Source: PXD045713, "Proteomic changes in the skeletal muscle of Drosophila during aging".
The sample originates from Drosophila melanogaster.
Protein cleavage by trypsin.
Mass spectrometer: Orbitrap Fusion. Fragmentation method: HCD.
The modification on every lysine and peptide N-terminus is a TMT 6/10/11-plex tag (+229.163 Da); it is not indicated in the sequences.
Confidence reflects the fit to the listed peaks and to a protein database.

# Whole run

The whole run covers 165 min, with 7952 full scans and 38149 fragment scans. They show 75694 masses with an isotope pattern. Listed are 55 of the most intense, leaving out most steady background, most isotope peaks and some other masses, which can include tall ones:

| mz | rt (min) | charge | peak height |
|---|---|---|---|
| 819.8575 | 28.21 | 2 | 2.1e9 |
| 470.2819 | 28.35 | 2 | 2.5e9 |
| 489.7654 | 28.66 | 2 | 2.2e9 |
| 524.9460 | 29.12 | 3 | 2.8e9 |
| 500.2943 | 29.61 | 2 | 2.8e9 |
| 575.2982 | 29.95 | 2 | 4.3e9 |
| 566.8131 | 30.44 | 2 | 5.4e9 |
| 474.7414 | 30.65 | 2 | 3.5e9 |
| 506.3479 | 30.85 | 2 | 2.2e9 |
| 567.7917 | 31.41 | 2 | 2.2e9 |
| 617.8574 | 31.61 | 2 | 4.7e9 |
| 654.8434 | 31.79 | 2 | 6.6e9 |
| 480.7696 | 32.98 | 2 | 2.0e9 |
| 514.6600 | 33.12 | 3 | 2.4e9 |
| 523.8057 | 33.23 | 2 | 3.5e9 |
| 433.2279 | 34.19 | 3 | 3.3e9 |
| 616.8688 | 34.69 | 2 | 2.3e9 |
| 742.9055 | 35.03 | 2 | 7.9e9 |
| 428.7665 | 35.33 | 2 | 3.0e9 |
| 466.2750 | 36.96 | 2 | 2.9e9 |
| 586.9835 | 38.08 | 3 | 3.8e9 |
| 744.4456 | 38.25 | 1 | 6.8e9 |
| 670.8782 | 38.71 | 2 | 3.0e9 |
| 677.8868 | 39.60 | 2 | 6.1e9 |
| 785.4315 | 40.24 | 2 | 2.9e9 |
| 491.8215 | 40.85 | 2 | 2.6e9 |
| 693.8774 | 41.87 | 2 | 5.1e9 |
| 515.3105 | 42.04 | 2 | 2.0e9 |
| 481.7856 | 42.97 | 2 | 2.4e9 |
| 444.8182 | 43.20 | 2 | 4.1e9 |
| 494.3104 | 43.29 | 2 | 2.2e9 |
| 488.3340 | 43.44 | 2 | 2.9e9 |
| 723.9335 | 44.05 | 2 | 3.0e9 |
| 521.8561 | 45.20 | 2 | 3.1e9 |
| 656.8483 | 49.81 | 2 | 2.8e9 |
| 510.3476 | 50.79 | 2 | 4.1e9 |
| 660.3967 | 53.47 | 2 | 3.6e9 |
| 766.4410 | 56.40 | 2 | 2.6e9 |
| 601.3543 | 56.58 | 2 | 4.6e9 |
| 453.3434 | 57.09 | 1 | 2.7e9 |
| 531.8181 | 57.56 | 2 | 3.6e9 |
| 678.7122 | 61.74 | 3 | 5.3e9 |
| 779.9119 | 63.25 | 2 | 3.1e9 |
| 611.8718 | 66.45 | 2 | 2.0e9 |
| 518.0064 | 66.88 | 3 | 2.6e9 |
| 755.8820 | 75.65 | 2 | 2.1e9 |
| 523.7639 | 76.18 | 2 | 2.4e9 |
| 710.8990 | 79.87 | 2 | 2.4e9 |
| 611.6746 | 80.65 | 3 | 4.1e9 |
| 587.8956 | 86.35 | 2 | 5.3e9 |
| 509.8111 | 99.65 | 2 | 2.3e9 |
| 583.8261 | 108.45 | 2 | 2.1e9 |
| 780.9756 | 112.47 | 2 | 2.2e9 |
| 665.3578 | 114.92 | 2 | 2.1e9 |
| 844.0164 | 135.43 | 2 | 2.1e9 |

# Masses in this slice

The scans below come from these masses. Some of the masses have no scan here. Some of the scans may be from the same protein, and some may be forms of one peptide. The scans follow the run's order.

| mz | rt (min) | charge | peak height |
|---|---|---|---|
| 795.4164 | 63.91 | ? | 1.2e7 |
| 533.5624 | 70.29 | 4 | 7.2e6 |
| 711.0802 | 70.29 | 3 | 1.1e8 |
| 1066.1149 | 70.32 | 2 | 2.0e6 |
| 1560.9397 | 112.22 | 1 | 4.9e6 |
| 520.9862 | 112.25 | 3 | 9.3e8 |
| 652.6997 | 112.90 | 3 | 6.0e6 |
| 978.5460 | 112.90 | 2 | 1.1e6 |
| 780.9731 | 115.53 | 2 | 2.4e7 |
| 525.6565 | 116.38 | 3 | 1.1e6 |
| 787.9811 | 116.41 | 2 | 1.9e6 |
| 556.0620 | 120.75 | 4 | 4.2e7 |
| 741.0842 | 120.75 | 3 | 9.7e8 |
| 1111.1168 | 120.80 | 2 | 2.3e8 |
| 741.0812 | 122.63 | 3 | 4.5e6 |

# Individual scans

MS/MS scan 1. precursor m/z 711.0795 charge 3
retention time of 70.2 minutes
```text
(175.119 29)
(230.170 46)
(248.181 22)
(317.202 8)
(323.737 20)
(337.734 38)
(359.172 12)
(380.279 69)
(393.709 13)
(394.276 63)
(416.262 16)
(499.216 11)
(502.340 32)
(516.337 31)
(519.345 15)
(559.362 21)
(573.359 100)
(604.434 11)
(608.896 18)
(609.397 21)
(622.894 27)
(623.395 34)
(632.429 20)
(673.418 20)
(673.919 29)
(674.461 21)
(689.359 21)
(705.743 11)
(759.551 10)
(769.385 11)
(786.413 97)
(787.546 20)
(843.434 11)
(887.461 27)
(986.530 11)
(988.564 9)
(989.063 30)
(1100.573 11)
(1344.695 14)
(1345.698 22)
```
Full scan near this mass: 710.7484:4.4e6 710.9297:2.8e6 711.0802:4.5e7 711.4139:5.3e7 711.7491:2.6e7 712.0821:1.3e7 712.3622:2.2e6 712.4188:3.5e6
Rank 1: SKIPFNVTPGSEQIR (high, 99%)
From: Aconitate hydratase, mitochondrial (mAcon1, Q9VIE8)
Assignments: 175.119 [y(1)]; 416.262 [y(3)]; 689.359 [y(6)]; 786.413 [y(7)]; 393.709 [y(7)^2+]; 887.461 [y(8)]; 986.530 [y(9)]; 1100.573 [y(10)]; 1344.695 [y(12)]; 317.202 [b(1)]; 674.461 [b(2)]; 337.734 [b(2)^2+]; 787.546 [b(3)]; 394.276 [b(3)^2+]; 516.337 [b(5)^2+]; 573.359 [b(6)^2+]; 622.894 [b(7)^2+]; 673.418 [b(8)^2+]; 769.385 [y(7)-NH3]; 759.551 [a(3)]; 359.172 [PFN internal]; 499.216 [PGSEQ internal]; 230.170 [intact tag]; 623.395 [b(7)^2+ 13C]; 673.919 [b(8)^2+ 13C]; 1345.698 [y(12) 13C]

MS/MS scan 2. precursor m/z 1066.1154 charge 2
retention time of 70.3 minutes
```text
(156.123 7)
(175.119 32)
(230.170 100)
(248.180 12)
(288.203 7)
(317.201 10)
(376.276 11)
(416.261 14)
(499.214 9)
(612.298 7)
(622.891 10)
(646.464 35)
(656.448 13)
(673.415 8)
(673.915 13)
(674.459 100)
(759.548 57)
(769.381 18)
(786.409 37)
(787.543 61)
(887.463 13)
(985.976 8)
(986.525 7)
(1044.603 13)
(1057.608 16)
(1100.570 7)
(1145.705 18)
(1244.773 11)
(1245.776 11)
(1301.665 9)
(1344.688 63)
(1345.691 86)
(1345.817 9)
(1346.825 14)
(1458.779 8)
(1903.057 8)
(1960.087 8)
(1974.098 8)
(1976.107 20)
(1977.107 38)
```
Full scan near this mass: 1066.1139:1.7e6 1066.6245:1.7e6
Same neutral mass as scan 1, in a different charge state and at about the same time. Shared peaks include scan 1's b(8)^2+, y(1), y(3), y(7), y(8), y(9), y(10) and y(12).
Rank 1: SKIPFNVTPGSEQIR (high, 99%)
From: Aconitate hydratase, mitochondrial (mAcon1, Q9VIE8)
Assignments: 175.119 [y(1)]; 288.203 [y(2)]; 416.261 [y(3)]; 786.409 [y(7)]; 887.463 [y(8)]; 986.525 [y(9)]; 1100.570 [y(10)]; 1344.688 [y(12)]; 317.201 [b(1)]; 674.459 [b(2)]; 787.543 [b(3)]; 1145.705 [b(6)]; 1244.773 [b(7)]; 622.891 [b(7)^2+]; 1345.817 [b(8)]; 673.415 [b(8)^2+]; 769.381 [y(7)-NH3]; 656.448 [b(2)-H2O]; 646.464 [a(2)]; 759.548 [a(3)]; 1057.608 [parent-NH3^2+]; 499.214 [PGSEQ internal]; 612.298 [PGSEQI internal]; 230.170 [intact tag]; 673.915 [b(8)^2+ 13C]; 1245.776 [b(7) 13C]; 1345.691 [y(12) 13C]; 1346.825 [b(8) 13C]

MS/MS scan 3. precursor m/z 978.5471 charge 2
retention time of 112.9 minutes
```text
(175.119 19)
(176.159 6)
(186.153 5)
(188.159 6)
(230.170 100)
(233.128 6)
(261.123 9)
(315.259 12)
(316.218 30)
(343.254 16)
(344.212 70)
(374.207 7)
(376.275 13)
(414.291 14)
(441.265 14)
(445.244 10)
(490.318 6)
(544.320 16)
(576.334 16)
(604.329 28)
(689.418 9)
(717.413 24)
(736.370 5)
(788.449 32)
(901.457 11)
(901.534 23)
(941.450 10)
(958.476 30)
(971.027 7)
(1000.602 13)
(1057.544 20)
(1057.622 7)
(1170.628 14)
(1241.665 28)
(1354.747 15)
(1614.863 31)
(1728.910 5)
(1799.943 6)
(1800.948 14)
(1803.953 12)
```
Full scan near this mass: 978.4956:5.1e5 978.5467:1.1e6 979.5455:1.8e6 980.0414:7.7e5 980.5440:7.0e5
Rank 1: LALGSFIEEYNNK (fairly high, 90%)
From: DDB1- and CUL4-associated factor 7 (wap, Q9VR53)
Assignments: 376.275 [y(1)]; 490.318 [y(2)]; 343.254 [b(1)]; 414.291 [b(2)]; 315.259 [a(1)]; 230.170 [intact tag]
Further peaks fit a co-eluting peptide: NPYLALVGPMEQQLR (2+), giving 175.119 [y(1)]; 441.265 [b(2)]; 544.320 [y(4)]; 604.329 [b(3)]; 717.413 [b(4)]; 788.449 [b(5)]; 901.457 [y(7)]; 901.534 [b(6)]; 958.476 [y(8)]; 1000.602 [b(7)]; 1057.544 [y(9)]; 1057.622 [b(8)]; 1170.628 [y(10)]; 1241.665 [y(11)]; 1354.747 [y(12)]; 1614.863 [y(14)]

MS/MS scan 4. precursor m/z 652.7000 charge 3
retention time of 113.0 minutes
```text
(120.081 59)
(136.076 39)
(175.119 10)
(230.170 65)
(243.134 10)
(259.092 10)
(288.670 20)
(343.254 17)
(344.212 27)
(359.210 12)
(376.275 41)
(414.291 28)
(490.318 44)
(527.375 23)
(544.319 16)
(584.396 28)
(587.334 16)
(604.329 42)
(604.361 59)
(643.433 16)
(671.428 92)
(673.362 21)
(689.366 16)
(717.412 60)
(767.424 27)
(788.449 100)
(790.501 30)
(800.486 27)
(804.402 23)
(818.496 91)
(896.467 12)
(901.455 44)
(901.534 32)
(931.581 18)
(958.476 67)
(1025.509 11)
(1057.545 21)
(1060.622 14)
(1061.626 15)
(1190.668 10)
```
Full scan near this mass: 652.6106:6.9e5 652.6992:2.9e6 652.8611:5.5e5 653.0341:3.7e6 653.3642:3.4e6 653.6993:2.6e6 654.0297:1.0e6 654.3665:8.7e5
The same neutral mass as scan 3, in a different charge state and at about the same time. Shared peaks include scan 3's b(1), b(2), y(1) and y(2).
Rank 1: LALGSFIEEYNNK (high, 99%)
From: DDB1- and CUL4-associated factor 7 (wap, Q9VR53)
Assignments: 376.275 [y(1)]; 490.318 [y(2)]; 604.361 [y(3)]; 767.424 [y(4)]; 896.467 [y(5)]; 1025.509 [y(6)]; 343.254 [b(1)]; 414.291 [b(2)]; 527.375 [b(3)]; 584.396 [b(4)]; 671.428 [b(5)]; 818.496 [b(6)]; 931.581 [b(7)]; 1060.622 [b(8)]; 587.334 [y(3)-NH3]; 800.486 [b(6)-H2O]; 643.433 [a(5)]; 790.501 [a(6)]; 243.134 [IE internal]; 259.092 [EE internal]; 120.081 [imm. F]; 136.076 [imm. Y]; 230.170 [intact tag]; 1061.626 [b(8) 13C]
Further peaks fit a co-eluting peptide: NPYLALVGPMEQQLR (3+), giving 175.119 [y(1)]; 544.319 [y(4)]; 604.329 [b(3)]; 673.362 [y(5)]; 717.412 [b(4)]; 788.449 [b(5)]; 804.402 [y(6)]; 901.455 [y(7)]; 901.534 [b(6)]; 958.476 [y(8)]; 1057.545 [y(9)]

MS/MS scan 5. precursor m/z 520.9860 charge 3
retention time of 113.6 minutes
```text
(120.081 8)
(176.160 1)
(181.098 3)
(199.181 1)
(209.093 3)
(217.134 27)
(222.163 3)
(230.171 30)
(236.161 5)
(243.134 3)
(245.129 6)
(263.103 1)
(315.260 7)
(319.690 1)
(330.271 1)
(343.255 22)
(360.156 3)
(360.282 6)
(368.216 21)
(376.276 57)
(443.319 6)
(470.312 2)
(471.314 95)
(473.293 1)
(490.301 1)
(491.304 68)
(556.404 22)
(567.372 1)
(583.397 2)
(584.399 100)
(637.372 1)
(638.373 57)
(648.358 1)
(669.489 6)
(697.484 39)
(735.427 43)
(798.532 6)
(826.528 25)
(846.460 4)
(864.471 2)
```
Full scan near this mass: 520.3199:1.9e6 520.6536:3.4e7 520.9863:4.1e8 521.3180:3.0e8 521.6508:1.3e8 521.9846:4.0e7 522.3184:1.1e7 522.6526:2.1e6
Rank 1: LQLLEPFDK (high, 99%)
From: Aconitate hydratase, mitochondrial (mAcon1, Q9VIE8)
Assignments: 376.276 [y(1)]; 491.304 [y(2)]; 638.373 [y(3)]; 319.690 [y(3)^2+]; 735.427 [y(4)]; 368.216 [y(4)^2+]; 864.471 [y(5)]; 343.255 [b(1)]; 471.314 [b(2)]; 584.399 [b(3)]; 697.484 [b(4)]; 826.528 [b(5)]; 473.293 [y(2)-H2O]; 846.460 [y(5)-H2O]; 567.372 [b(3)-NH3]; 315.260 [a(1)]; 443.319 [a(2)]; 556.404 [a(3)]; 669.489 [a(4)]; 798.532 [a(5)]; 217.134 [PF-CO internal]; 243.134 [LE internal]; 245.129 [PF internal]; 263.103 [FD internal]; 360.156 [PFD internal]; 120.081 [imm. F]; 230.171 [intact tag]

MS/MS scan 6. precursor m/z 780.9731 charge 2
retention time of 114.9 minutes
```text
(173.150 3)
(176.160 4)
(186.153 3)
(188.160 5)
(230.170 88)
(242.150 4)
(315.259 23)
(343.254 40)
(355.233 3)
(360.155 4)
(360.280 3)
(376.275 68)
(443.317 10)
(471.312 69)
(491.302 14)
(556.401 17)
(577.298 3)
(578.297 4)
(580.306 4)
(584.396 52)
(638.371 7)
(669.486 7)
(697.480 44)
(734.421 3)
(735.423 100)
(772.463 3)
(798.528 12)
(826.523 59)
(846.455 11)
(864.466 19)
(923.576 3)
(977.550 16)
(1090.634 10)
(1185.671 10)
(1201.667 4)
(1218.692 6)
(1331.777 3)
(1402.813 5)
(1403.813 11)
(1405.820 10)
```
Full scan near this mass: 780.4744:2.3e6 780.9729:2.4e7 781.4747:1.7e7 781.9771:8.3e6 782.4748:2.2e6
The same neutral mass as scan 5, in a different charge state. Recurring here: scan 5's b(3), b(4), b(5), y(1), y(2), y(3), y(4) and y(5).
Rank 1: LQLLEPFDK (high, 99%)
From: Aconitate hydratase, mitochondrial (mAcon1, Q9VIE8)
Assignments: 376.275 [y(1)]; 491.302 [y(2)]; 638.371 [y(3)]; 735.423 [y(4)]; 864.466 [y(5)]; 977.550 [y(6)]; 1090.634 [y(7)]; 1218.692 [y(8)]; 343.254 [b(1)]; 471.312 [b(2)]; 584.396 [b(3)]; 697.480 [b(4)]; 826.523 [b(5)]; 923.576 [b(6)]; 1185.671 [b(8)]; 846.455 [y(5)-H2O]; 1201.667 [y(8)-NH3]; 315.259 [a(1)]; 443.317 [a(2)]; 556.401 [a(3)]; 669.486 [a(4)]; 798.528 [a(5)]; 772.463 [parent-NH3^2+]; 242.150 [QL internal]; 355.233 [QLL internal]; 360.155 [PFD internal]; 230.170 [intact tag]

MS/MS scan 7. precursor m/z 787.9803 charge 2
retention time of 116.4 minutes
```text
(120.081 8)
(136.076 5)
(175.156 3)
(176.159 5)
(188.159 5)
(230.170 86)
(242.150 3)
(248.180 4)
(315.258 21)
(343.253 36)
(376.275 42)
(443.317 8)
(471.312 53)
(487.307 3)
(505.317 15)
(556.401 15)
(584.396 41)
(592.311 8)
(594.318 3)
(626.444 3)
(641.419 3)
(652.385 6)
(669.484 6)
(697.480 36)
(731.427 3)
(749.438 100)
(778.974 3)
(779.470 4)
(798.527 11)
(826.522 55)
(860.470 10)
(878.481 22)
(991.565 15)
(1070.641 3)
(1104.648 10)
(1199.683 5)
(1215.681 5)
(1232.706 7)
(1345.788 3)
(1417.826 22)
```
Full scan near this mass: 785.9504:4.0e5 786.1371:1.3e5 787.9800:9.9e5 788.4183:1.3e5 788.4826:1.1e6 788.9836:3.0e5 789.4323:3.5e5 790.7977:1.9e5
Rank 1: LQLLEPFEK (high, 99%)
From: a variant or close relative of Aconitate hydratase, mitochondrial (mAcon1, Q9VIE8)
Assignments: 376.275 [y(1)]; 505.317 [y(2)]; 652.385 [y(3)]; 749.438 [y(4)]; 878.481 [y(5)]; 991.565 [y(6)]; 1104.648 [y(7)]; 1232.706 [y(8)]; 343.253 [b(1)]; 471.312 [b(2)]; 584.396 [b(3)]; 697.480 [b(4)]; 826.522 [b(5)]; 1070.641 [b(7)]; 1199.683 [b(8)]; 487.307 [y(2)-H2O]; 731.427 [y(4)-H2O]; 860.470 [y(5)-H2O]; 1215.681 [y(8)-NH3]; 315.258 [a(1)]; 443.317 [a(2)]; 556.401 [a(3)]; 669.484 [a(4)]; 798.527 [a(5)]; 778.974 [parent-H2O^2+]; 779.470 [parent-NH3^2+]; 242.150 [QL internal]; 120.081 [imm. F]; 230.170 [intact tag]

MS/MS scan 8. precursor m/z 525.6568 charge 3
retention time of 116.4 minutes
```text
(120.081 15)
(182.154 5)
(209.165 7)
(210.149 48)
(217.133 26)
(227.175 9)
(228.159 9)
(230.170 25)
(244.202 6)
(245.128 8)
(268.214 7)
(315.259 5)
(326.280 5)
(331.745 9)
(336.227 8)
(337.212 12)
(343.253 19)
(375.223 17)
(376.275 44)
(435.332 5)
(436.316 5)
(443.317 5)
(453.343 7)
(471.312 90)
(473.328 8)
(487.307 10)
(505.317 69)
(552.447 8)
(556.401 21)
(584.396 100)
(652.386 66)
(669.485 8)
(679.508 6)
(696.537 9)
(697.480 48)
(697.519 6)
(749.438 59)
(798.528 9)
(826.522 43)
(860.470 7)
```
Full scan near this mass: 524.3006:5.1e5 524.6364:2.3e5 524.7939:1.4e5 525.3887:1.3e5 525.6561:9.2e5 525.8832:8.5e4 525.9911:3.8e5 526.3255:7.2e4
Same neutral mass as scan 7, in a different charge state and at about the same time. Recurring here: scan 7's b(2), b(3), b(4), b(5), y(1), y(2), y(3) and y(4).
Rank 1: LQLLEPFEK (high, 99%)
From: a variant or close relative of Aconitate hydratase, mitochondrial (mAcon1, Q9VIE8)
Assignments: 376.275 [y(1)]; 505.317 [y(2)]; 652.386 [y(3)]; 749.438 [y(4)]; 375.223 [y(4)^2+]; 343.253 [b(1)]; 471.312 [b(2)]; 584.396 [b(3)]; 697.480 [b(4)]; 826.522 [b(5)]; 487.307 [y(2)-H2O]; 860.470 [y(5)-H2O]; 315.259 [a(1)]; 443.317 [a(2)]; 556.401 [a(3)]; 669.485 [a(4)]; 798.528 [a(5)]; 217.133 [PF-CO internal]; 227.175 [LL internal]; 245.128 [PF internal]; 120.081 [imm. F]; 230.170 [intact tag]

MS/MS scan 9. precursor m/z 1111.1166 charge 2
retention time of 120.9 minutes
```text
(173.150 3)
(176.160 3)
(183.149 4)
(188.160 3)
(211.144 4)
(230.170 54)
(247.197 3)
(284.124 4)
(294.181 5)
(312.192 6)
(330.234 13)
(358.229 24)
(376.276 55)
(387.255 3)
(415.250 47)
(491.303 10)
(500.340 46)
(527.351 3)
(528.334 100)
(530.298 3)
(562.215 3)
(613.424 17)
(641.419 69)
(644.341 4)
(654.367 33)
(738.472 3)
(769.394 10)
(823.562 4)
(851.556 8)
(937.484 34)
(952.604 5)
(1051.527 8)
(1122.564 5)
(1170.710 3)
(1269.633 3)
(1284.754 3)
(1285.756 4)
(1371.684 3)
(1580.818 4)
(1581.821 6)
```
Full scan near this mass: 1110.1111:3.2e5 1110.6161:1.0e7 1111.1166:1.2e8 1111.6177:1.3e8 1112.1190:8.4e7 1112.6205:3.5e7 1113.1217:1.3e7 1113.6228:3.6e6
Rank 1: QGLLPLTFANPADYDK (high, 99%)
From: Aconitate hydratase, mitochondrial (mAcon1, Q9VIE8)
Assignments: 376.276 [y(1)]; 491.303 [y(2)]; 654.367 [y(3)]; 769.394 [y(4)]; 937.484 [y(6)]; 1051.527 [y(7)]; 1122.564 [y(8)]; 1269.633 [y(9)]; 1580.818 [y(12)]; 358.229 [b(1)]; 415.250 [b(2)]; 528.334 [b(3)]; 641.419 [b(4)]; 738.472 [b(5)]; 851.556 [b(6)]; 952.604 [b(7)]; 1170.710 [b(9)]; 1284.754 [b(10)]; 330.234 [a(1)]; 387.255 [a(2)]; 500.340 [a(3)]; 613.424 [a(4)]; 823.562 [a(6)]; 183.149 [LP-CO internal]; 211.144 [LP internal]; 284.124 [PAD internal]; 294.181 [PLT-H2O internal]; 312.192 [PLT internal]; 530.298 [PLTFA internal]; 562.215 [PADYD internal]; 644.341 [PLTFAN internal]; 230.170 [intact tag]; 1285.756 [b(10) 13C]; 1581.821 [y(12) 13C]

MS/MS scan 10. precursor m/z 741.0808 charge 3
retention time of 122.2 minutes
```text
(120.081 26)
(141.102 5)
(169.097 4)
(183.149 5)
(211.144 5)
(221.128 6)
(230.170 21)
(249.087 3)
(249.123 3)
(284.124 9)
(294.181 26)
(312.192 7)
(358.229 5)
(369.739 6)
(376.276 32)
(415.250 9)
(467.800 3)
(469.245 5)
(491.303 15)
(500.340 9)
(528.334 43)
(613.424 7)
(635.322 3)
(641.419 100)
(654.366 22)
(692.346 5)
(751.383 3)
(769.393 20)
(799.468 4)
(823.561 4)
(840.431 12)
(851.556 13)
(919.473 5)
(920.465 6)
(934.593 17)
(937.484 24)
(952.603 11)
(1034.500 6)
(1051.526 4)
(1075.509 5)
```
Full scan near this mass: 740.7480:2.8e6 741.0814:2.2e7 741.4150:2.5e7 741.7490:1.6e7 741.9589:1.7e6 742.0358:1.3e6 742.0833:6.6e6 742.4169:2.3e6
The same neutral mass as scan 9, in a different charge state. Recurring here: scan 9's b(6), b(7), y(1), y(2), y(3), y(4), y(6) and y(7).
Rank 1: QGLLPLTFANPADYDK (high, 99%)
From: Aconitate hydratase, mitochondrial (mAcon1, Q9VIE8)
Assignments: 376.276 [y(1)]; 491.303 [y(2)]; 654.366 [y(3)]; 769.393 [y(4)]; 840.431 [y(5)]; 937.484 [y(6)]; 469.245 [y(6)^2+]; 1051.526 [y(7)]; 635.322 [y(9)^2+]; 358.229 [b(1)]; 415.250 [b(2)]; 528.334 [b(3)]; 641.419 [b(4)]; 851.556 [b(6)]; 952.603 [b(7)]; 751.383 [y(4)-H2O]; 919.473 [y(6)-H2O]; 920.465 [y(6)-NH3]; 1034.500 [y(7)-NH3]; 934.593 [b(7)-H2O]; 500.340 [a(3)]; 613.424 [a(4)]; 823.561 [a(6)]; 141.102 [PA-CO internal]; 169.097 [PA internal]; 183.149 [LP-CO internal]; 211.144 [LP internal]; 221.128 [TF-CO internal]; 249.123 [TF internal]; 284.124 [PAD internal]; 294.181 [PLT-H2O internal]; 312.192 [PLT internal]; 120.081 [imm. F]; 230.170 [intact tag]

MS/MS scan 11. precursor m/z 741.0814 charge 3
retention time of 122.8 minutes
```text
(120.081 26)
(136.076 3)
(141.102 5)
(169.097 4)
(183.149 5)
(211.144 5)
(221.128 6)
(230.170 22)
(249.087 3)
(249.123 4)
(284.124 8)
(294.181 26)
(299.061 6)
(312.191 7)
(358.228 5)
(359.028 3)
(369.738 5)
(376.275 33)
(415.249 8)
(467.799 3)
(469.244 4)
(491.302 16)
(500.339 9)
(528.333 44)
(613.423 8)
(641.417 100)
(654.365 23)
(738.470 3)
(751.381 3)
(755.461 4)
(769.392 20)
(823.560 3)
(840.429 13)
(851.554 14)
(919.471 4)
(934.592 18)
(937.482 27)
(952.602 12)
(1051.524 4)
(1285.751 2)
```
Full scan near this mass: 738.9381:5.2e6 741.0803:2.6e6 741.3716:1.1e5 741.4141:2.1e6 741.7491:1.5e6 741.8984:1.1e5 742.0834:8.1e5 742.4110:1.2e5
Same precursor as scan 10. Shared peaks include that scan's y(1), y(2), y(3), y(4), y(5), y(6), y(6)^2+ and y(7).
Rank 1: QGLLPLTFANPADYDK (high, 99%)
From: Aconitate hydratase, mitochondrial (mAcon1, Q9VIE8)
Assignments: 376.275 [y(1)]; 491.302 [y(2)]; 654.365 [y(3)]; 769.392 [y(4)]; 840.429 [y(5)]; 937.482 [y(6)]; 469.244 [y(6)^2+]; 1051.524 [y(7)]; 358.228 [b(1)]; 415.249 [b(2)]; 528.333 [b(3)]; 641.417 [b(4)]; 738.470 [b(5)]; 851.554 [b(6)]; 952.602 [b(7)]; 751.381 [y(4)-H2O]; 919.471 [y(6)-H2O]; 934.592 [b(7)-H2O]; 500.339 [a(3)]; 613.423 [a(4)]; 823.560 [a(6)]; 141.102 [PA-CO internal]; 169.097 [PA internal]; 183.149 [LP-CO internal]; 211.144 [LP internal]; 221.128 [TF-CO internal]; 249.123 [TF internal]; 284.124 [PAD internal]; 294.181 [PLT-H2O internal]; 312.191 [PLT internal]; 120.081 [imm. F]; 136.076 [imm. Y]; 230.170 [intact tag]

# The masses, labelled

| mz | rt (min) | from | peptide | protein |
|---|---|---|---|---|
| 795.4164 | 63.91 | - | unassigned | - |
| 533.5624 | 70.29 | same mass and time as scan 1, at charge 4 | SKIPFNVTPGSEQIR | mAcon1 |
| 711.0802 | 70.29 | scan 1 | SKIPFNVTPGSEQIR | mAcon1 |
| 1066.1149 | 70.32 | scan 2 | SKIPFNVTPGSEQIR | mAcon1 |
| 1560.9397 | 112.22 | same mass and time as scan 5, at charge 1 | LQLLEPFDK | mAcon1 |
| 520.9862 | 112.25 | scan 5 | LQLLEPFDK | mAcon1 |
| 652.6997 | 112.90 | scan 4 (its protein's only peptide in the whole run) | LALGSFIEEYNNK | wap (rests on one peptide) |
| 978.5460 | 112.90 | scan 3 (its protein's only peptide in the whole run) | LALGSFIEEYNNK | wap (rests on one peptide) |
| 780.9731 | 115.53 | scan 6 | LQLLEPFDK | mAcon1 |
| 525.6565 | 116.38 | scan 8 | LQLLEPFEK | a variant or close relative of mAcon1 |
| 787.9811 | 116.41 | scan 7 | LQLLEPFEK | a variant or close relative of mAcon1 |
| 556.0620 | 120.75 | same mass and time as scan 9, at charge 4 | QGLLPLTFANPADYDK | mAcon1 |
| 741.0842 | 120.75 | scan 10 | QGLLPLTFANPADYDK | mAcon1 |
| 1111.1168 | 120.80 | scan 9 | QGLLPLTFANPADYDK | mAcon1 |
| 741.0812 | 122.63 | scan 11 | QGLLPLTFANPADYDK | mAcon1 |

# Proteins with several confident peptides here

- Scans 1, 2, 5, 6, 7, 8, 9, 10 and 11: 4 peptides of Aconitate hydratase, mitochondrial (mAcon1, Q9VIE8) or of its close relatives.